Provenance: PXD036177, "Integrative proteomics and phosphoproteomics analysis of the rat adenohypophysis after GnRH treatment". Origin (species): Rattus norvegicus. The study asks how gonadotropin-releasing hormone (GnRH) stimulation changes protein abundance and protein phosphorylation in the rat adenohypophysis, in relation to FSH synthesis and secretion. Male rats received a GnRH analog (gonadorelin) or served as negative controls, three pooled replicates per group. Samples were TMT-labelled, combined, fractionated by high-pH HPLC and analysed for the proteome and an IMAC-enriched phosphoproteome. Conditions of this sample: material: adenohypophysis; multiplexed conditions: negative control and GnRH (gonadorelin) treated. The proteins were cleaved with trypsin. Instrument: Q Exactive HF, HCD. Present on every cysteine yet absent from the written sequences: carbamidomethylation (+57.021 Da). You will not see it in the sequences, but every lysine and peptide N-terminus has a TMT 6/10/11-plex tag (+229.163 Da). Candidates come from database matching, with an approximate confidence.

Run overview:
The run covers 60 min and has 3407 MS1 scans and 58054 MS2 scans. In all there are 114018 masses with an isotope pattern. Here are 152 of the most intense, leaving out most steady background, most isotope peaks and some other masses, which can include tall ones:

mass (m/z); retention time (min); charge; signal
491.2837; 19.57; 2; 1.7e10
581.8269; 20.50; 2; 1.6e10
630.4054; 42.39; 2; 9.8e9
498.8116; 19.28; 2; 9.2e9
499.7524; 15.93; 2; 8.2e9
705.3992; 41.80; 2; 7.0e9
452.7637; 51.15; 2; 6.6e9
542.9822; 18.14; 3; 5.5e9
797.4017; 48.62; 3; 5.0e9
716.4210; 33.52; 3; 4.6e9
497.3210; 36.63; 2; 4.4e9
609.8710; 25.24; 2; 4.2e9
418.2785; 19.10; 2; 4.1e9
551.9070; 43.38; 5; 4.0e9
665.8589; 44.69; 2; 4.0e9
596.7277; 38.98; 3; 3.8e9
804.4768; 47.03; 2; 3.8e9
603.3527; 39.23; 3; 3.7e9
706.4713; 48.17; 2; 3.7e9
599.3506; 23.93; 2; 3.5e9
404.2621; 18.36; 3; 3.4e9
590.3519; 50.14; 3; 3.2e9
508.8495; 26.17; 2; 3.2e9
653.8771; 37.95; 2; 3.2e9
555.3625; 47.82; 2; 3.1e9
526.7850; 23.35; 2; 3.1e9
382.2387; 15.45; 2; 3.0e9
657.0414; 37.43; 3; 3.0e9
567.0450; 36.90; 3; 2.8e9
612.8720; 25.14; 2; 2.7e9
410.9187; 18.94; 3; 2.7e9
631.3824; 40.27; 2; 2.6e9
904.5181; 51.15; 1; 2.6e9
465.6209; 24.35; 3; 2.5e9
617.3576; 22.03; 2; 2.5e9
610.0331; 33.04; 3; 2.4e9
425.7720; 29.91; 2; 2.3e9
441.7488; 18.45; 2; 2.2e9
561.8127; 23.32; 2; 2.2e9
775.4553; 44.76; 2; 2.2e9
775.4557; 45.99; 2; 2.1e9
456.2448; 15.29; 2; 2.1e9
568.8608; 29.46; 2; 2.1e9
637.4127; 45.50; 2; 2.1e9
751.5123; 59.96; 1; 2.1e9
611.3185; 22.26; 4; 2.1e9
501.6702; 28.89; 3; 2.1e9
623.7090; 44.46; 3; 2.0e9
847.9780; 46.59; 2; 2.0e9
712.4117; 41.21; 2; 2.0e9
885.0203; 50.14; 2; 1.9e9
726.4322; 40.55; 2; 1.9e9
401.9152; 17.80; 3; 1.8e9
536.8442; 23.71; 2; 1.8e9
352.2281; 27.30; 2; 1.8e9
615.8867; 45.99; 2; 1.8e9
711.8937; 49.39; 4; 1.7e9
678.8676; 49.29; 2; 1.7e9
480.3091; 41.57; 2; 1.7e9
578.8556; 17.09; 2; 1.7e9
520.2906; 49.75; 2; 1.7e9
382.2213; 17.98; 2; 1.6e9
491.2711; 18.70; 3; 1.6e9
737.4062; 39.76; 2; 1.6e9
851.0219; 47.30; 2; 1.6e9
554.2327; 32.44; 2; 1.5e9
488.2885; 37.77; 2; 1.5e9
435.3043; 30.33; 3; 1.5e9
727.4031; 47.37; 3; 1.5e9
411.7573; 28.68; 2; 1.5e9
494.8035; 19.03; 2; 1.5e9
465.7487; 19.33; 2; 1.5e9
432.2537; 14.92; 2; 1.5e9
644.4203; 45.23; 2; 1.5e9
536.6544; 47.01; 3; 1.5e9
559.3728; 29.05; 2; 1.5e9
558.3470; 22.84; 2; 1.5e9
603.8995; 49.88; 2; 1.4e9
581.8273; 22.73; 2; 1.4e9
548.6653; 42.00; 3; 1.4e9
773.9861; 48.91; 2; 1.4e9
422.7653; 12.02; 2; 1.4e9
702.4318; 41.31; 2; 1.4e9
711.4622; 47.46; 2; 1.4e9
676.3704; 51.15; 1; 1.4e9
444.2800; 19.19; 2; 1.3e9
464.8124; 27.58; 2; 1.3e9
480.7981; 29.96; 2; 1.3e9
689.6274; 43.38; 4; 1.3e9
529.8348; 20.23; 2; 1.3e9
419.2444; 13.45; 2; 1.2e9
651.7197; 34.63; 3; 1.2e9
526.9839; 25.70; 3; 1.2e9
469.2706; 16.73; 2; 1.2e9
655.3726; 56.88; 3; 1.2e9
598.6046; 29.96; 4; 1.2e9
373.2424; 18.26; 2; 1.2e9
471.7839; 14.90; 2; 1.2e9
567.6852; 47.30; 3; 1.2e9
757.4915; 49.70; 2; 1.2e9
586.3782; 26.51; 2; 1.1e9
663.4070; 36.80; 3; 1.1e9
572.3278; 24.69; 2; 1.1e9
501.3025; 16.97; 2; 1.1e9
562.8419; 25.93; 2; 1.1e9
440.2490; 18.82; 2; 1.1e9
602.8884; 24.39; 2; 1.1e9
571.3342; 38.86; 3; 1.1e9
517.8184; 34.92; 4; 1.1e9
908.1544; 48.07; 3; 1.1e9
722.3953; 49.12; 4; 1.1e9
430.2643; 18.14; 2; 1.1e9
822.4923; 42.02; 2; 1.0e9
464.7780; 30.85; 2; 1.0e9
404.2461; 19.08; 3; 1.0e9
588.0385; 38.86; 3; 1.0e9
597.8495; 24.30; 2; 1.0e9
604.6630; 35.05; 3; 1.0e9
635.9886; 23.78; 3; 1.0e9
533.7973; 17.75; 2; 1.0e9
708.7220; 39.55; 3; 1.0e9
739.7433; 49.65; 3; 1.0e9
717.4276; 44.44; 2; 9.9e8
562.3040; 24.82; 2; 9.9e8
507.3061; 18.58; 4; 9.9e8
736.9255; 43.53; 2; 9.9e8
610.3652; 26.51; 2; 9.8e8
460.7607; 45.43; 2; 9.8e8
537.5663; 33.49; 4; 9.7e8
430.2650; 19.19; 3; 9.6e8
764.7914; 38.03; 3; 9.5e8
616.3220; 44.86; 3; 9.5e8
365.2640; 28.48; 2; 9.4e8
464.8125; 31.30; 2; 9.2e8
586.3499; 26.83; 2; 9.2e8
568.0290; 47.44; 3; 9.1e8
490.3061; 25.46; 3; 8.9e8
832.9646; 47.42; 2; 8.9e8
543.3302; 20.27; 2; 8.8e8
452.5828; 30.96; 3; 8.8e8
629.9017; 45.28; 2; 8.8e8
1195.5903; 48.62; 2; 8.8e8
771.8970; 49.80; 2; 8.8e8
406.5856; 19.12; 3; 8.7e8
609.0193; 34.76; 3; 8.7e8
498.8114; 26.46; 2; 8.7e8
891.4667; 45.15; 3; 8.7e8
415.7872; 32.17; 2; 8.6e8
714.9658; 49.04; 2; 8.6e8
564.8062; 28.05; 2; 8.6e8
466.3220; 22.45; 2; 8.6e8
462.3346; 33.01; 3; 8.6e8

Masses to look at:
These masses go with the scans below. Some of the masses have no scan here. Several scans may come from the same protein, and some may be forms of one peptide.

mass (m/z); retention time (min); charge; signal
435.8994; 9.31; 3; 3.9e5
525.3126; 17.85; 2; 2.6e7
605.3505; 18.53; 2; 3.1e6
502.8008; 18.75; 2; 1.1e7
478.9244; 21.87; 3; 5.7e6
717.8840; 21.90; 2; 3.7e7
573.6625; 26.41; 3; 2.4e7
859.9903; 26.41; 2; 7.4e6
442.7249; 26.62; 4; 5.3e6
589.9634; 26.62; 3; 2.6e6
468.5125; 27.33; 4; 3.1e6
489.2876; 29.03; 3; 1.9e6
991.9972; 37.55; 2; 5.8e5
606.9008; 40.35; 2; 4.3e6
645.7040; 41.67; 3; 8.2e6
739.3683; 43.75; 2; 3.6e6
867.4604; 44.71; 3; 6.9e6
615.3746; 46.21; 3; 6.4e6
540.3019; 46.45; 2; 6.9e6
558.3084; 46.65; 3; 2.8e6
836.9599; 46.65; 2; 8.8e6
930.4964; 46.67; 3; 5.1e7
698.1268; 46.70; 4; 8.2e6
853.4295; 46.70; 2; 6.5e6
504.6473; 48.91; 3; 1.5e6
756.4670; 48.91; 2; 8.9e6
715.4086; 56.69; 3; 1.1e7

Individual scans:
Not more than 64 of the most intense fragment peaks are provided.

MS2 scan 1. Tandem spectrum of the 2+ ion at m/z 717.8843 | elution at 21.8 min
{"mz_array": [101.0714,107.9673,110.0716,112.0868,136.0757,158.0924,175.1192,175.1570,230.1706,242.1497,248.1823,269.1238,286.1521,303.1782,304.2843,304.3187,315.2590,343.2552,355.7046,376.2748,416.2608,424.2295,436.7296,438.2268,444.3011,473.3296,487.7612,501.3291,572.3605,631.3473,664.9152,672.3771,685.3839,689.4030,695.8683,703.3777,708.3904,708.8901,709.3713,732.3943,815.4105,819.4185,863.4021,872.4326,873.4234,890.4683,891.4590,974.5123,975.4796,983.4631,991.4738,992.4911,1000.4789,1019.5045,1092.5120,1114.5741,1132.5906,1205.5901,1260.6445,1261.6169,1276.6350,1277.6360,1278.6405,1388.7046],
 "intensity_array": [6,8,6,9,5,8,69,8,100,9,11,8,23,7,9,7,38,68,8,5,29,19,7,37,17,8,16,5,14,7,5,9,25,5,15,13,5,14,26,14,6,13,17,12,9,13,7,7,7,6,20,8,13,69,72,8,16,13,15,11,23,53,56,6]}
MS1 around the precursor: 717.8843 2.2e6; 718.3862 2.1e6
Assigned peaks: 175.1192 y(1) +R | 303.1782 y(2) +Q | 416.2608 y(3) +I | 703.3777 y(6) +SAE | 863.4021 y(7) +C | 991.4738 y(8) +Q | 1092.5120 y(9) +T | 343.2552 b(1) +I | 444.3011 b(2) +T | 572.3605 b(3) +Q | 732.3943 b(4) +C | 819.4185 b(5) +S | 890.4683 b(6) +A | 1019.5045 b(7) +E | 1132.5906 b(8) +I | 1260.6445 b(9) +Q | 158.0924 y(1)-NH3 | 286.1521 y(2)-NH3 | 873.4234 b(6)-NH3 | 1114.5741 b(8)-H2O | 315.2590 a(1) | 708.8901 p-H2O²⁺ | 709.3713 p-NH3²⁺ | 242.1497 int IQ | 101.0714 imm. Q | 112.0868 imm. R-NH3 | 230.1706 whole tag
Leading candidate: ITQCSAEIQR, 99%
From: Syntaxin-7 (Stx7, O70257)

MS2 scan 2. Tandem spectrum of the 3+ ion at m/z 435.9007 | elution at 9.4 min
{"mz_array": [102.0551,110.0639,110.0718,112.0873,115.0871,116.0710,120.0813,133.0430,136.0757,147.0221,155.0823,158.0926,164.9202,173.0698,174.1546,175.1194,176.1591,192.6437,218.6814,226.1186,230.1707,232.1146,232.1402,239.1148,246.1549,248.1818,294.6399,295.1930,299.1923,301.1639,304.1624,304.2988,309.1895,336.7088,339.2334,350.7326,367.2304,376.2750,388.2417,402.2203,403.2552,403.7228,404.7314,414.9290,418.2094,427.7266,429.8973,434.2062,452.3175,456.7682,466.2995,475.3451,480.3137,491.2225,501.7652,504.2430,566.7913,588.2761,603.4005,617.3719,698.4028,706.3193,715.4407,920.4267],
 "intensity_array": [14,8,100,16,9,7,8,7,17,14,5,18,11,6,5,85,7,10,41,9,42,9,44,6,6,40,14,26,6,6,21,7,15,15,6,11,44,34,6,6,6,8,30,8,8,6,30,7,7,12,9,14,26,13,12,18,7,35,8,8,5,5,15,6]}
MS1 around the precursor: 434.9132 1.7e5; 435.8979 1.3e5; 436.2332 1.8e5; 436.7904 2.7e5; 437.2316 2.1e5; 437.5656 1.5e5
Assigned peaks: 175.1194 y(1) +R | 232.1402 y(2) +G | 434.2062 y(4) +SN[+0.9840] | 491.2225 y(5) +G | 588.2761 y(6) +P | 294.6399 y(6)²⁺ | 367.2304 b(1) +H | 480.3137 b(2) +L | 617.3719 b(3) +H | 309.1895 b(3)²⁺ | 158.0926 y(1)-NH3 | 339.2334 a(1) | 452.3175 a(2) | 429.8973 p-H2O³⁺ | 155.0823 int PG | 239.1148 int HT | 110.0718 imm. H | 112.0873 imm. R-NH3 | 230.1707 whole tag
Leading candidate: HLHTPGSN[+0.9840]GR, 98%
From: SZT2 subunit of KICSTOR complex (Szt2, D3ZUQ8)

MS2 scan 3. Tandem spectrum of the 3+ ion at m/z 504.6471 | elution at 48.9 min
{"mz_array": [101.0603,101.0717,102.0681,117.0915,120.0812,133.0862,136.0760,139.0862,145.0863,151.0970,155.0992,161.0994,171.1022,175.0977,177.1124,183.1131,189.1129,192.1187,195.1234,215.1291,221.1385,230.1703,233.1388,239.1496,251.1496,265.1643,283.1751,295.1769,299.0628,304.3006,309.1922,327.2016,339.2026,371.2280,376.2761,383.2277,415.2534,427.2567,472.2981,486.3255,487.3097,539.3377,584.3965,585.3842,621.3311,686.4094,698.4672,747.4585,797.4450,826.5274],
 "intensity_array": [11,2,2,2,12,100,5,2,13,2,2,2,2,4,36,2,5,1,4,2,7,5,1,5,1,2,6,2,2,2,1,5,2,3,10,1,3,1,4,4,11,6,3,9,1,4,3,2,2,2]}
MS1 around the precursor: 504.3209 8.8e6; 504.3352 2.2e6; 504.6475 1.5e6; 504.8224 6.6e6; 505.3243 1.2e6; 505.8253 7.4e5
Assigned peaks: 376.2761 y(1) +K | 539.3377 y(2) +Y | 686.4094 y(3) +F | 472.2981 b(2) +EL | 585.3842 b(3) +L | 698.4672 b(4) +I | 826.5274 b(5) +Q | 797.4450 y(4)-NH3 | 101.0717 imm. Q | 120.0812 imm. F | 136.0760 imm. Y | 230.1703 whole tag
Leading candidate: ELLIQFYK, 99%
From: Protein argonaute-2 (Ago2, Q9QZ81)

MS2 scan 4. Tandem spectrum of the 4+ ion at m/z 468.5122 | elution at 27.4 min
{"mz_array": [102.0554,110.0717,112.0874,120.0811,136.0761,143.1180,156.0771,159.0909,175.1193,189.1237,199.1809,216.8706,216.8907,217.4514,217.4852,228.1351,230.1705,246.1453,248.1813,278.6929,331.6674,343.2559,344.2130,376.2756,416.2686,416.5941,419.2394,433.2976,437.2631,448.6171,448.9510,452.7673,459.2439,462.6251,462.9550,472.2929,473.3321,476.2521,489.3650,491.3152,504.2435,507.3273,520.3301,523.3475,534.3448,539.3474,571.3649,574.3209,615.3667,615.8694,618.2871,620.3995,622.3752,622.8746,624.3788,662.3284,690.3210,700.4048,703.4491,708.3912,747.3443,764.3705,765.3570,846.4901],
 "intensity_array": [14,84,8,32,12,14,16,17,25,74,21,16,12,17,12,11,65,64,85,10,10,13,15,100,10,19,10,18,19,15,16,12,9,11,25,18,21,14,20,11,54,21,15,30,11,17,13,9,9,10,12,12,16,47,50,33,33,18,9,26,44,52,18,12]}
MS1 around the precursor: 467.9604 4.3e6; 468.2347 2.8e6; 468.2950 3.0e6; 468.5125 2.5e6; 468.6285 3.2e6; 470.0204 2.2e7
Assigned peaks: 376.2756 y(1) +K | 523.3475 y(2) +F | 472.2929 b(2) +EI | 571.3649 b(3) +V | 700.4048 b(4) +E | 419.2394 b(5)²⁺ +H | 102.0554 imm. E | 110.0717 imm. H | 120.0811 imm. F | 230.1705 whole tag
Leading candidate: EIVEHM[+15.9949]VQHFK, 99%
From: Protein argonaute-2 (Ago2, Q9QZ81)

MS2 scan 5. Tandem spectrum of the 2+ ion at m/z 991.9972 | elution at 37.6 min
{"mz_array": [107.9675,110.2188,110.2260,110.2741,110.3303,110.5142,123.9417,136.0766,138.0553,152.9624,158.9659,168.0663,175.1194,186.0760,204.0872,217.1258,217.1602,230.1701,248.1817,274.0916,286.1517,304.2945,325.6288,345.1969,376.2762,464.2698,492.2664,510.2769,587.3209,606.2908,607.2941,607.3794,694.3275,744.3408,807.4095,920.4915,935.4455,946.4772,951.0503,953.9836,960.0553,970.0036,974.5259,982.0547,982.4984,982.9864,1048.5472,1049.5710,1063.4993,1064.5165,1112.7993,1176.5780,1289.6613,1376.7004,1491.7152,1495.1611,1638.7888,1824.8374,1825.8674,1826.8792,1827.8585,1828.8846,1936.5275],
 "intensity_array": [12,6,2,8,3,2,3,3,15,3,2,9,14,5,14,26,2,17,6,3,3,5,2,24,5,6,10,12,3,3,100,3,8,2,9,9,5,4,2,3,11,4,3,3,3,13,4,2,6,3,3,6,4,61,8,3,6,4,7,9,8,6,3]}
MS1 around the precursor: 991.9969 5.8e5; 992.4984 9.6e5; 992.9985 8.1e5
Assigned peaks: 175.1194 y(1) +R | 587.3209 y(5) | 935.4455 y(8) +TCS | 1063.4993 y(9) +Q | 1176.5780 y(10) +I | 1289.6613 y(11) +I | 1376.7004 y(12) +S | 1491.7152 y(13) +N[+0.9840] | 1638.7888 y(14) +F | 345.1969 b(1) +D | 492.2664 b(2) +F | 607.2941 b(3) +N[+0.9840] | 694.3275 b(4) +S | 807.4095 b(5) +I | 920.4915 b(6) +I | 1048.5472 b(7) +Q | 286.1517 y(2)-NH3 | 464.2698 a(2) | 982.9864 p-H2O²⁺ | 230.1701 whole tag
Leading candidate: DFN[+0.9840]SIIQTCSGNIQR, 99%
From: Syntaxin-12 (Stx12, G3V7P1)

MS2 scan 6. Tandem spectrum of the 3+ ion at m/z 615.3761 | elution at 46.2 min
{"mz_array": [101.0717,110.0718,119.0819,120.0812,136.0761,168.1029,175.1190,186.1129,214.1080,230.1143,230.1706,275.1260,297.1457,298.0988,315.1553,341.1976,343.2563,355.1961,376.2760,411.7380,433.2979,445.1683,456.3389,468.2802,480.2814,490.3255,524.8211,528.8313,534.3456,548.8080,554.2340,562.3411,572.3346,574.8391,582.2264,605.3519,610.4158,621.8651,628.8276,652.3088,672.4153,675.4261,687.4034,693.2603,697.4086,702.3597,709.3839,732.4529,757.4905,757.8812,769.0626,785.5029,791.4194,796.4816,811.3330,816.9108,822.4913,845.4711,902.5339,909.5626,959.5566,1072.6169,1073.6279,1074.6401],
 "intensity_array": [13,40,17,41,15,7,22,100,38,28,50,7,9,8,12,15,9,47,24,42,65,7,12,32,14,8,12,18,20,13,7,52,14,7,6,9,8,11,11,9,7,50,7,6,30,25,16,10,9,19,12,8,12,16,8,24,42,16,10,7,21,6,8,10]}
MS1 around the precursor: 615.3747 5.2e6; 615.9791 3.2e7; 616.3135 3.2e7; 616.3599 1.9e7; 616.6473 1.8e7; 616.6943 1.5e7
Assigned peaks: 376.2760 y(1) +K | 433.2979 y(2) +G | 534.3456 y(3) +T | 697.4086 y(4) +Y | 796.4816 y(5) +V | 909.5626 y(6) +L | 343.2563 b(1) +I | 709.3839 b(4) +NDH | 355.1961 b(4)²⁺ | 411.7380 b(5)²⁺ +L | 468.2802 b(6)²⁺ +L | 524.8211 b(7)²⁺ +L | 110.0718 imm. H | 136.0761 imm. Y | 230.1706 whole tag
Leading candidate: INDHLLLVYTGK, 99%
From: Fucose kinase (Fcsk, A0ABK0LNN2)

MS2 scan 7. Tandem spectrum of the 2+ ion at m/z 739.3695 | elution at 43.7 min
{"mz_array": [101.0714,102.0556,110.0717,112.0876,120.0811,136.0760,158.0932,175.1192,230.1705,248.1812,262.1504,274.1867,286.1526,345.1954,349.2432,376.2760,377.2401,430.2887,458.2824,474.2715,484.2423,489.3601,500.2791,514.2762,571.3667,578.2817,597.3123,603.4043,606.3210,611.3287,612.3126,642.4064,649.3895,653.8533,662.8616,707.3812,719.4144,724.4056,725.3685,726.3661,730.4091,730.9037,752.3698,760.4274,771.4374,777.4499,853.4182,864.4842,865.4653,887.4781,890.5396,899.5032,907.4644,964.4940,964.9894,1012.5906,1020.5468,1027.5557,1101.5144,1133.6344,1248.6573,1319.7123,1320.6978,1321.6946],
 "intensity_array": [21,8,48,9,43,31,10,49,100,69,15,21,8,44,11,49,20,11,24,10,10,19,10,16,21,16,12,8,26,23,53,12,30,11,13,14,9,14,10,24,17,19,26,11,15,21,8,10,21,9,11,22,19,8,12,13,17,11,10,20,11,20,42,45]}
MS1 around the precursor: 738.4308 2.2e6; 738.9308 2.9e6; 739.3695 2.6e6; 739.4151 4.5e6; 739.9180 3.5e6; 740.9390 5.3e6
Assigned peaks: 175.1192 y(1) +R | 752.3698 y(6) | 377.2401 b(1) +F | 726.3661 b(4) +SFD | 158.0932 y(1)-NH3 | 286.1526 y(2)-NH3 | 349.2432 a(1) | 101.0714 imm. Q | 112.0876 imm. R-NH3 | 120.0811 imm. F | 230.1705 whole tag
Leading candidate: FSFDTFSNQR, 90%
From: Aldehyde dehydrogenase family 3 member B1 (Aldh3b1, Q5XI42)
Apparently also in the isolation window: DLLAEQLYAGR, 2+, precursor 739.42. Ions: 458.2824 b(2) | 571.3667 b(3) | 642.4064 b(4) | 707.3812 y(6) | 899.5032 b(6) | 907.4644 y(8) | 1012.5906 b(7) | 1020.5468 y(9) | 1133.6344 y(10)

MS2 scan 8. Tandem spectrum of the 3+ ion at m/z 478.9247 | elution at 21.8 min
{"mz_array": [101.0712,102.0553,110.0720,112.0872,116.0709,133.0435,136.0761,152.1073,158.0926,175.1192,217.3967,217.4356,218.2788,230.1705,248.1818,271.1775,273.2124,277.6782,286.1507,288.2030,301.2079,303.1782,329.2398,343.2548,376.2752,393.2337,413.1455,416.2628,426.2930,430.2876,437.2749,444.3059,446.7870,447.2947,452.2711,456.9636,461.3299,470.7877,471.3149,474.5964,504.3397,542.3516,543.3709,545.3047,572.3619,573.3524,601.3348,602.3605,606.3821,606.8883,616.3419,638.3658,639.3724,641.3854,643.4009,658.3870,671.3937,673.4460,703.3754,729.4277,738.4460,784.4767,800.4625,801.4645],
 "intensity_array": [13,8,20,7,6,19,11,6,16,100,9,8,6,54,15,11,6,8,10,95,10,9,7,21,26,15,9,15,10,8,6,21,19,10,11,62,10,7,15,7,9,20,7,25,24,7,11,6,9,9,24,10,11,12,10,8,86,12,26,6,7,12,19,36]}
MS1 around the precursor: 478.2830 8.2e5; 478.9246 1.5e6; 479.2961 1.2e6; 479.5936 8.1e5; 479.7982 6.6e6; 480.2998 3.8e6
The same neutral mass as scan 1, at another charge and at about the same time. The peaks in common include scan 1's b(1), b(2), b(3), y(1), y(2), y(3) and y(6).
Assigned peaks: 175.1192 y(1) +R | 303.1782 y(2) +Q | 416.2628 y(3) +I | 545.3047 y(4) +E | 616.3419 y(5) +A | 703.3754 y(6) +S | 343.2548 b(1) +I | 444.3059 b(2) +T | 572.3619 b(3) +Q | 158.0926 y(1)-NH3 | 286.1507 y(2)-NH3 | 426.2930 b(2)-H2O | 101.0712 imm. Q | 102.0553 imm. E | 112.0872 imm. R-NH3 | 133.0435 imm. C(cam) | 230.1705 whole tag
Leading candidate: ITQCSAEIQR, 99%
From: Syntaxin-7 (Stx7, O70257)

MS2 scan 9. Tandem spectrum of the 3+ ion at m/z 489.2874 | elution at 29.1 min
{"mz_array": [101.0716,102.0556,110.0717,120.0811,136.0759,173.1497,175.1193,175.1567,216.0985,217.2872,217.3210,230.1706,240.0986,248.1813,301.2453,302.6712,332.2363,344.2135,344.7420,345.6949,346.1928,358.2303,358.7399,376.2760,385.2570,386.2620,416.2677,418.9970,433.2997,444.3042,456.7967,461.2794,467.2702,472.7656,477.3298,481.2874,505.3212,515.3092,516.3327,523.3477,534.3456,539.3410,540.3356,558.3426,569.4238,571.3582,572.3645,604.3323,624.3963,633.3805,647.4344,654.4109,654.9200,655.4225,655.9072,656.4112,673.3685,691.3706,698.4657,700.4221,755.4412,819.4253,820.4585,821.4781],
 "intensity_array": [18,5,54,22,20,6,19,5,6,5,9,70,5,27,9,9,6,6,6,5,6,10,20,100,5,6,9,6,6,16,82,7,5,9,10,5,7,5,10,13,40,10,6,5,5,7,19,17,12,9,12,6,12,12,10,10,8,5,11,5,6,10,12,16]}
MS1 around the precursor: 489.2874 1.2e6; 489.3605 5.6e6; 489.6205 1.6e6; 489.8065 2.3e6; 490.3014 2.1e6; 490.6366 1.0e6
Assigned peaks: 376.2760 y(1) +K | 477.3298 y(2) +T | 534.3456 y(3) +G | 647.4344 y(4) +L | 344.2135 b(1) +N | 604.3323 b(3) +LM[+15.9949] | 691.3706 b(4) +S | 819.4253 b(5) +Q | 516.3327 y(3)-H2O | 540.3356 b(3)-CH4SO | 101.0716 imm. Q | 230.1706 whole tag
Leading candidate: NLM[+15.9949]SQLGTK, 99%
From: Syntaxin-12 (Stx12, G3V7P1)

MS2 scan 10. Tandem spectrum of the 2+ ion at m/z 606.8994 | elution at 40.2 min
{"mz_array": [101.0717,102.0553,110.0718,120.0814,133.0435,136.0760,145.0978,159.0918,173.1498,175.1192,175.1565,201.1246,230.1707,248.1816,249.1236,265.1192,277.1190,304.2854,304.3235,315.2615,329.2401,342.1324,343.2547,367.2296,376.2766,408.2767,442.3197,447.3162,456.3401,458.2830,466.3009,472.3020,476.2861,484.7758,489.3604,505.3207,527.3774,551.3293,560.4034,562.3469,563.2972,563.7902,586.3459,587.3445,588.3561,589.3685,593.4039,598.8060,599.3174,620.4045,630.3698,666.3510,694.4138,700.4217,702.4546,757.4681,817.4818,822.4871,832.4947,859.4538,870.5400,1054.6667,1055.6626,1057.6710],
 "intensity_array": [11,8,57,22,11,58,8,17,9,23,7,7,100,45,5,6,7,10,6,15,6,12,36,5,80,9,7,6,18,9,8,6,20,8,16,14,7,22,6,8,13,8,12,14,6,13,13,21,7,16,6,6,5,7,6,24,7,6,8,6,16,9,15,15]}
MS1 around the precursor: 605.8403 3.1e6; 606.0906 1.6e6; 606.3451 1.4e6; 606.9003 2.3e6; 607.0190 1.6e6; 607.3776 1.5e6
Assigned peaks: -
Leading candidate: unknown

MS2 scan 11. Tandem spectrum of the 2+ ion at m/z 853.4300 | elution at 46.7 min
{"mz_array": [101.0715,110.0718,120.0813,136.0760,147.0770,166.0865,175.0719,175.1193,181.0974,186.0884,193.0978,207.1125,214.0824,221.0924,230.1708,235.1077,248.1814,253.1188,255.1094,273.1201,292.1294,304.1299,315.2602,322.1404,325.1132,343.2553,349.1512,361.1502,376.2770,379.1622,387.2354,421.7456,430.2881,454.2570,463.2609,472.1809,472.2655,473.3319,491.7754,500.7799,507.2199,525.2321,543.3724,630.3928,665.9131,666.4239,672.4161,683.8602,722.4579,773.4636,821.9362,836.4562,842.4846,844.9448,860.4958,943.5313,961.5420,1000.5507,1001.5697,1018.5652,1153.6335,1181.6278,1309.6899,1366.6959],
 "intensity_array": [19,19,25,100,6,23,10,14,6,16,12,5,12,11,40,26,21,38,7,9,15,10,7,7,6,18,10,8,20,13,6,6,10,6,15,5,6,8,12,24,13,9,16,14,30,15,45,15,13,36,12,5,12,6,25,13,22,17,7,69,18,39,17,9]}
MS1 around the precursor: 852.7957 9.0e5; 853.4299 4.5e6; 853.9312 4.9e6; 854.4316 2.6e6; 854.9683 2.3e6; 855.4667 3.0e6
Assigned peaks: 166.0865 y(1) +F | 253.1188 y(2) +S | 525.2321 y(5) +QGS | 343.2553 b(1) +L | 430.2881 b(2) +S | 543.3724 b(3) +L | 672.4161 b(4) +E | 773.4636 b(5) +T | 860.4958 b(6) +S | 961.5420 b(7) +T | 1018.5652 b(8) +G | 1181.6278 b(9) +Y | 1309.6899 b(10) +Q | 235.1077 y(2)-H2O | 322.1404 y(3)-H2O | 379.1622 y(4)-H2O | 507.2199 y(5)-H2O | 842.4846 b(6)-H2O | 943.5313 b(7)-H2O | 1000.5507 b(8)-H2O | 315.2602 a(1) | 1153.6335 a(9) | 147.0770 int SS-CO | 175.0719 int SS | 186.0884 int QG | 193.0978 int GY-CO | 221.0924 int GY | 255.1094 int QGS-H2O | 273.1201 int QGS | 292.1294 int YQ | 349.1512 int GYQ | 101.0715 imm. Q | 120.0813 imm. F | 136.0760 imm. Y | 230.1708 whole tag
Leading candidate: LSLETSTGYQGSSF, 99%
From: Protein-glutamine gamma-glutamyltransferase 2 (Tgm2, Q9WVJ6)

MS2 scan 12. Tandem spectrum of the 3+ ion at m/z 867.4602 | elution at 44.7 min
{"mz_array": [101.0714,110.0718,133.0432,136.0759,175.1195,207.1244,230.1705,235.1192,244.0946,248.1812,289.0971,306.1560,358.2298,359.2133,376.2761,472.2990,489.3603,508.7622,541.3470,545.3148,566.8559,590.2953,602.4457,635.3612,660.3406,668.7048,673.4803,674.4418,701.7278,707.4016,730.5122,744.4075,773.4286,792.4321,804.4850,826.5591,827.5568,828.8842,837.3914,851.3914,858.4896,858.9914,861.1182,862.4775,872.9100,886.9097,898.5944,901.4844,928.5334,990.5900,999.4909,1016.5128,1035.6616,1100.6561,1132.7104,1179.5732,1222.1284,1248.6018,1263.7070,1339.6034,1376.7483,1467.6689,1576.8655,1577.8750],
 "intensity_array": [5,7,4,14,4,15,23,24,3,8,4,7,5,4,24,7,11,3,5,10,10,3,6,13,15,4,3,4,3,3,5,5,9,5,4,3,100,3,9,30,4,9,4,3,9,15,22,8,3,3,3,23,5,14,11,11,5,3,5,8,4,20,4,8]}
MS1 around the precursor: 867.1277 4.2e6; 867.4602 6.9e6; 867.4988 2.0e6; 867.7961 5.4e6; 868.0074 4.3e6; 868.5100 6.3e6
Assigned peaks: 376.2761 y(1) +K | 489.3603 y(2) +L | 602.4457 y(3) +L | 673.4803 y(4) +A | 827.5568 y(6) +PG | 898.5944 y(7) +A | 1035.6616 y(8) +H | 1132.7104 y(9) +P | 566.8559 y(9)²⁺ | 792.4321 y(12)²⁺ +YCQ | 545.3148 b(3) +SLD | 660.3406 b(4) +D | 773.4286 b(5) +L | 901.4844 b(6) +Q | 1016.5128 b(7) +D | 1179.5732 b(8) +Y | 1339.6034 b(9) +C | 1467.6689 b(10) +Q | 851.3914 b(12)²⁺ +PH | 886.9097 b(13)²⁺ +A | 999.4909 b(7)-NH3 | 861.1182 p-H2O³⁺ | 207.1244 int PH-CO | 235.1192 int PH | 244.0946 int QD | 289.0971 int CQ | 306.1560 int PHA | 101.0714 imm. Q | 110.0718 imm. H | 133.0432 imm. C(cam) | 136.0759 imm. Y | 230.1705 whole tag
Leading candidate: SLDDLQDYCQPHAPGALLK as its M+1 isotope, 99%
From: Fucose kinase (Fcsk, A0ABK0LNN2)

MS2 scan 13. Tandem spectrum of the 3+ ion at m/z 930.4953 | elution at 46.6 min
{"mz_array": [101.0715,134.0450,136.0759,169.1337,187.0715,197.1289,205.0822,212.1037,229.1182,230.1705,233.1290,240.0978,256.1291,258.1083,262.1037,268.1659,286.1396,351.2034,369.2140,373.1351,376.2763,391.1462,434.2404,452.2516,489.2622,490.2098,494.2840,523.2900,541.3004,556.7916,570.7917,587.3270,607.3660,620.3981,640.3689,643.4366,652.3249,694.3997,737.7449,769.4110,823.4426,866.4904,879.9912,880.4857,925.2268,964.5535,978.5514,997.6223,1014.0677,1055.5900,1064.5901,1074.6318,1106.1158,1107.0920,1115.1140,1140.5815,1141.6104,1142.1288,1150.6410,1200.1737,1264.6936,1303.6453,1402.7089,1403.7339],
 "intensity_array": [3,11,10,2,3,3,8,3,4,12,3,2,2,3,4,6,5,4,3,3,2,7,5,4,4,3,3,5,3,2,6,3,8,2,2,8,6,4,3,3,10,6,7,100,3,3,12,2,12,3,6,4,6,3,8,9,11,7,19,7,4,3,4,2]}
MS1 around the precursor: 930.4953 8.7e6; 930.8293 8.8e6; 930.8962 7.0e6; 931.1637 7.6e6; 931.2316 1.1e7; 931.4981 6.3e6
Assigned peaks: 134.0450 y(1) +D | 205.0822 y(2) +A | 262.1037 y(3) +G | 391.1462 y(4) +E | 490.2098 y(5) +V | 494.2840 b(2) +TY | 607.3660 b(3) +L | 694.3997 b(4) +S | 823.4426 b(5) +E | 1140.5815 b(8) +GPY | 1303.6453 b(9) +Y | 1402.7089 b(10) +V | 880.4857 b(11)²⁺ +K | 978.5514 b(13)²⁺ +PV | 1014.0677 b(14)²⁺ +A | 1064.5901 b(15)²⁺ +T | 1115.1140 b(16)²⁺ +T | 1150.6410 b(17)²⁺ +A | 1200.1737 b(18)²⁺ +V | 1264.6936 b(19)²⁺ +E | 187.0715 y(2)-H2O | 373.1351 y(4)-H2O | 1055.5900 b(15)-H2O²⁺ | 1106.1158 b(16)-H2O²⁺ | 1142.1288 b(17)-NH3²⁺ | 169.1337 int PV-CO | 197.1289 int PV | 229.1182 int VE | 240.0978 int EGA-H2O | 258.1083 int EGA | 268.1659 int PVA | 286.1396 int VEG | 369.2140 int PVAT | 541.3004 int PVATTA | 620.3981 int YVK | 136.0759 imm. Y | 230.1705 whole tag
Leading candidate: TYLSEGPYYVKPVATTAVEGAD, 99%
From: 26S proteasome non-ATPase regulatory subunit 5 (Psmd5, G3V8G2)

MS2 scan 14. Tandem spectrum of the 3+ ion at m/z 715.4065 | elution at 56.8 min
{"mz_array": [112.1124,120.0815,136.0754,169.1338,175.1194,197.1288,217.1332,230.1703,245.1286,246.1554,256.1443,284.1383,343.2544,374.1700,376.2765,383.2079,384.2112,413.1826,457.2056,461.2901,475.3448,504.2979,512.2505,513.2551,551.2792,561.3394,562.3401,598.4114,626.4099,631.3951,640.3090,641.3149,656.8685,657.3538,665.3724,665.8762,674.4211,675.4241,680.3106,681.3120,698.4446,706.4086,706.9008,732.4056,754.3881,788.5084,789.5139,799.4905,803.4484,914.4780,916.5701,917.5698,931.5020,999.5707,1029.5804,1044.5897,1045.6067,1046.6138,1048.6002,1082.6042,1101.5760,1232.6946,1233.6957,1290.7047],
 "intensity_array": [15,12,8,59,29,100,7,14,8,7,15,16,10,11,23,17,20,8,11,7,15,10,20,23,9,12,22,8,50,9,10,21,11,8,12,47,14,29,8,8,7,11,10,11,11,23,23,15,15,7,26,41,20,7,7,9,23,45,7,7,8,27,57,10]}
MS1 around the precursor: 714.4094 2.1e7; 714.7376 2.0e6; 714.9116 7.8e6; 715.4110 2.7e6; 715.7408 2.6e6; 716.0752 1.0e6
Assigned peaks: 175.1194 y(1) +R | 504.2979 y(4) +VVM | 732.4056 y(6) +LD | 803.4484 y(7) +A | 931.5020 y(8) +Q | 1044.5897 y(9) +I | 343.2544 b(1) +L | 626.4099 b(4) +PSV | 999.5707 b(7) +PFE | 914.4780 y(8)-NH3 | 1082.6042 b(8)-H2O | 598.4114 a(4) | 120.0815 imm. F | 230.1703 whole tag
Leading candidate: LPSVPFETIQALDVVMR, 99%
From: Protein argonaute-2 (Ago2, Q9QZ81)

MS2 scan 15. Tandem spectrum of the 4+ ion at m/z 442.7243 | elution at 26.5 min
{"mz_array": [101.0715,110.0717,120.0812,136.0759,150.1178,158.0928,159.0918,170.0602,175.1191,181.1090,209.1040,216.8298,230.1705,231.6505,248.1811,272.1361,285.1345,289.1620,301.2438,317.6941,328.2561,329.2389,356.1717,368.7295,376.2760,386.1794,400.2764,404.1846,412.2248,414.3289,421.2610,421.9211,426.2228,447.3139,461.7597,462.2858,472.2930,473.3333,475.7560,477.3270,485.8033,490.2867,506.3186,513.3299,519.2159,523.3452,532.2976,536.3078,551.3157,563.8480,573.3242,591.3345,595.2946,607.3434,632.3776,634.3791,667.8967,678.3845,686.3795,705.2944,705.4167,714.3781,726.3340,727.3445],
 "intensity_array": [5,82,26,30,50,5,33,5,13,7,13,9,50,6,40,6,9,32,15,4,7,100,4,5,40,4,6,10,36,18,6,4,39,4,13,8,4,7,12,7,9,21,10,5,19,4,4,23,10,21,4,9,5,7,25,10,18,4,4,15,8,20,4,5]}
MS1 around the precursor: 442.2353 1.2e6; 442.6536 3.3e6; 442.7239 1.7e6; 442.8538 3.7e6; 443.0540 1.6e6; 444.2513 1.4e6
Assigned peaks: 175.1191 y(1) +R | 289.1620 y(2) +N | 404.1846 y(3) +D | 519.2159 y(4) +D | 705.2944 y(5) +W | 551.3157 b(3) +PSH | 714.3781 b(4) +Y | 426.2228 b(5)²⁺ +H | 475.7560 b(6)²⁺ +V | 532.2976 b(7)²⁺ +L | 158.0928 y(1)-NH3 | 272.1361 y(2)-NH3 | 386.1794 y(3)-H2O | 686.3795 a(4) | 110.0717 imm. H | 136.0759 imm. Y | 159.0918 imm. W | 230.1705 whole tag
Leading candidate: PSHYHVLWDDNR, 99%
From: Protein argonaute-2 (Ago2, Q9QZ81)

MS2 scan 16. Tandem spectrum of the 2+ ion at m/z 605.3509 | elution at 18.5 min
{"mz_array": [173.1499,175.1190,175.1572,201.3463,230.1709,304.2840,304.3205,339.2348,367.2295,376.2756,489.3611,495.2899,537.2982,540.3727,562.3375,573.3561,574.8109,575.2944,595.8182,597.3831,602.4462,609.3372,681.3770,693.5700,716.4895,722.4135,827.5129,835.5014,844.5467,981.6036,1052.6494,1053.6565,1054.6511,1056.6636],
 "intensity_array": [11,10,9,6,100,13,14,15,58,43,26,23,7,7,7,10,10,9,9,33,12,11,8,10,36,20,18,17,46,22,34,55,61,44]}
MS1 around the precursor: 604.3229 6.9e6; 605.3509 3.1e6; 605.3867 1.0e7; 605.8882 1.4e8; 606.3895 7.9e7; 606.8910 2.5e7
Assigned peaks: -
Leading candidate: no peptide assigned

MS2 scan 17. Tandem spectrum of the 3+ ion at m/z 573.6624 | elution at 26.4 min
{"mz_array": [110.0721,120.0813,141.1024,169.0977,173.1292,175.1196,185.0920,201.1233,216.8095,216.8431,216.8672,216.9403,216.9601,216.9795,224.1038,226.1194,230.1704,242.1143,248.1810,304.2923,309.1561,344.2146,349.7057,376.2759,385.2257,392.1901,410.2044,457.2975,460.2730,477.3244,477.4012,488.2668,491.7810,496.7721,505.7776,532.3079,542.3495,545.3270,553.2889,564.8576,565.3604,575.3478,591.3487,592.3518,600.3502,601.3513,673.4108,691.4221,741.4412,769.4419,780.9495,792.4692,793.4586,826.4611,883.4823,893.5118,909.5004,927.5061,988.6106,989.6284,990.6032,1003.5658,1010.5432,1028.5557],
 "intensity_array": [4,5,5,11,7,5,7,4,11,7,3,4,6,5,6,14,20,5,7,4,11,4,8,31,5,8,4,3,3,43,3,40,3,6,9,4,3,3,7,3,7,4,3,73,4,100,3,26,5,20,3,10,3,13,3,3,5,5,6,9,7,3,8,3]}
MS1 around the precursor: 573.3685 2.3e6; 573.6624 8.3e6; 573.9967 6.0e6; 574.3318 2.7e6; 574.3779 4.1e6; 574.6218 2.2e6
Assigned peaks: 376.2759 y(1) +K | 477.3244 y(2) +T | 592.3518 y(3) +D | 691.4221 y(4) +V | 792.4692 y(5) +T | 893.5118 y(6) +T | 488.2668 b(3) +SGN | 601.3513 b(4) +I | 769.4419 b(6) +PA | 826.4611 b(7) +G | 927.5061 b(8) +T | 1028.5557 b(9) +T | 673.4108 y(4)-H2O | 1003.5658 y(8)-H2O | 909.5004 b(8)-H2O | 1010.5432 b(9)-H2O | 460.2730 a(3) | 741.4412 a(6) | 141.1024 int PA-CO | 169.0977 int PA | 173.1292 int TV-CO | 201.1233 int TV | 226.1194 int PAG | 230.1704 whole tag
Leading candidate: SGNIPAGTTVDTK, 99%
From: Protein argonaute-2 (Ago2, Q9QZ81)

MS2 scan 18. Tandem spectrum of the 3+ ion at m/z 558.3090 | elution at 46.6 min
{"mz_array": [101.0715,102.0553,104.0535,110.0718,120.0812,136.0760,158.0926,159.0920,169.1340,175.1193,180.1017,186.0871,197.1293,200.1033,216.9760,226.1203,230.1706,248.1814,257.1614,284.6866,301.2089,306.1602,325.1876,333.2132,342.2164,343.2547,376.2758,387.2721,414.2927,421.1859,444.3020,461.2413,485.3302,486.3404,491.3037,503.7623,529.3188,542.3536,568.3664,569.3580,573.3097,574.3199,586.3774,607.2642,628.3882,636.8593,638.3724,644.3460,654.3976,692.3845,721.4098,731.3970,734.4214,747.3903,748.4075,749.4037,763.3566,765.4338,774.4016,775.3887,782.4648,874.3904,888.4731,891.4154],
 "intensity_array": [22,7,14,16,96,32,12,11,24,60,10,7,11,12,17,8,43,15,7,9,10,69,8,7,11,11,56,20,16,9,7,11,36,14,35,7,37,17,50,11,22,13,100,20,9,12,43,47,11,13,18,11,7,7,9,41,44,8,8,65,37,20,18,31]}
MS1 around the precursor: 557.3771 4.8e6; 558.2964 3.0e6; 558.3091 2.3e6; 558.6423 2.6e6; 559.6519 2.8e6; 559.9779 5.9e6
Assigned peaks: 175.1193 y(1) +R | 306.1602 y(2) +M | 421.1859 y(3) +D | 607.2642 y(4) +W | 763.3566 y(6) +GV | 891.4154 y(7) +Q | 301.2089 b(1) +A | 414.2927 b(2) +I | 485.3302 b(3) +A | 586.3774 b(4) +T | 158.0926 y(1)-NH3 | 874.3904 y(7)-NH3 | 568.3664 b(4)-H2O | 325.1876 int PVQ | 101.0715 imm. Q | 104.0535 imm. M | 159.0920 imm. W | 230.1706 whole tag
Leading candidate: AIATPVQGVWDMR, 99%
From: Protein argonaute-2 (Ago2, Q9QZ81)

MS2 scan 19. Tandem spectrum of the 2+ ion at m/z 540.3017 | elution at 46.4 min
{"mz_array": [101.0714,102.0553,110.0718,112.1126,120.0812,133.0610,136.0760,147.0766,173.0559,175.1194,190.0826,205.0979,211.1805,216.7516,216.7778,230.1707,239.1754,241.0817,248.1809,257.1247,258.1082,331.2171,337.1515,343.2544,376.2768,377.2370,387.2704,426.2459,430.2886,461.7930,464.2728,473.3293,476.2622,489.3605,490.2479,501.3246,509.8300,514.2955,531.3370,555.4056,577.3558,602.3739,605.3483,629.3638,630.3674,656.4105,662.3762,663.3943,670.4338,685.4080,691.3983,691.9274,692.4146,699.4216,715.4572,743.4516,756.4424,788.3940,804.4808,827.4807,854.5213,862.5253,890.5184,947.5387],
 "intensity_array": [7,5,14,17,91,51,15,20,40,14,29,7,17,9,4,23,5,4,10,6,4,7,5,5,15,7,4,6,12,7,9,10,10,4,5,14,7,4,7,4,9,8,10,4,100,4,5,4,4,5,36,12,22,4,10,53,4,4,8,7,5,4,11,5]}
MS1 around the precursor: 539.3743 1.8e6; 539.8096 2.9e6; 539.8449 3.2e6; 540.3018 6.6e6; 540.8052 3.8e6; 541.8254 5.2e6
Assigned peaks: 133.0610 y(1) +N | 190.0826 y(2) +G | 337.1515 y(3) +F | 331.2171 b(1) +T | 430.2886 b(2) +V | 501.3246 b(3) +A | 630.3674 b(4) +E | 743.4516 b(5) +I | 890.5184 b(6) +F | 947.5387 b(7) +G | 173.0559 y(2)-NH3 | 473.3293 a(3) | 602.3739 a(4) | 715.4572 a(5) | 862.5253 a(6) | 205.0979 int FG | 102.0553 imm. E | 120.0812 imm. F | 230.1707 whole tag
Leading candidate: TVAEIFGN, 99%
From: 26S proteasome non-ATPase regulatory subunit 5 (Psmd5, G3V8G2)

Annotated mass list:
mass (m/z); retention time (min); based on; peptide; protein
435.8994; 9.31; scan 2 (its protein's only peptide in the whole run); HLHTPGSN[+0.9840]GR; Szt2 (rests on one peptide)
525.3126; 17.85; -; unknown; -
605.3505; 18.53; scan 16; unknown; -
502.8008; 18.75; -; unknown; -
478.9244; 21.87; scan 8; ITQCSAEIQR; Stx7
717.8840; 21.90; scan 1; ITQCSAEIQR; Stx7
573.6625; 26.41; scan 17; SGNIPAGTTVDTK; Ago2
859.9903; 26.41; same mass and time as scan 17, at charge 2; SGNIPAGTTVDTK; Ago2
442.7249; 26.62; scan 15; PSHYHVLWDDNR; Ago2
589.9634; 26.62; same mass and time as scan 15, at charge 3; PSHYHVLWDDNR; Ago2
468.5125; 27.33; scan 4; EIVEHM[+15.9949]VQHFK; Ago2
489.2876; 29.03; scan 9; NLM[+15.9949]SQLGTK; Stx12
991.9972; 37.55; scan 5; DFN[+0.9840]SIIQTCSGNIQR; Stx12
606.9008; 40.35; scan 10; unknown; -
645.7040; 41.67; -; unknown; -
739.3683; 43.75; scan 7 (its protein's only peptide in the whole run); FSFDTFSNQR; Aldh3b1 (rests on one peptide)
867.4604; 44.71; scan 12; SLDDLQDYCQPHAPGALLK as its M+1 isotope; Fcsk
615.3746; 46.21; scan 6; INDHLLLVYTGK; Fcsk
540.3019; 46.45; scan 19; TVAEIFGN; Psmd5
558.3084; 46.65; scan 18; AIATPVQGVWDMR; Ago2
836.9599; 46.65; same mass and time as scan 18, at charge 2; AIATPVQGVWDMR; Ago2
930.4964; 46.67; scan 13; TYLSEGPYYVKPVATTAVEGAD; Psmd5
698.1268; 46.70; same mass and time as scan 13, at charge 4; TYLSEGPYYVKPVATTAVEGAD; Psmd5
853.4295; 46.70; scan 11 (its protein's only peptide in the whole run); LSLETSTGYQGSSF; Tgm2 (rests on one peptide)
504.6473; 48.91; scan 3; ELLIQFYK; Ago2
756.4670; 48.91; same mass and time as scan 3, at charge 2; ELLIQFYK; Ago2
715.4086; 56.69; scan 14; LPSVPFETIQALDVVMR; Ago2

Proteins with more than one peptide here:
- Scans 3, 4, 14, 15, 17 and 18: 6 peptides of Protein argonaute-2 (Ago2, Q9QZ81). These scans cover residues 74-84, 152-168, 427-439, 649-656, 728-740 and 763-774 of its 860 residues.
- Scans 5 and 9: 2 peptides of Syntaxin-12 (Stx12, G3V7P1). These scans cover residues 21-35 and 45-53 of its 274 residues.
- Scans 6 and 12: 2 peptides of Fucose kinase (Fcsk, A0ABK0LNN2). These scans cover residues 828-846 and 972-983 of its 1139 residues.
- Scans 13 and 19: 2 peptides of 26S proteasome non-ATPase regulatory subunit 5 (Psmd5, G3V8G2). These scans cover residues 468-475 and 483-504 of its 504 residues.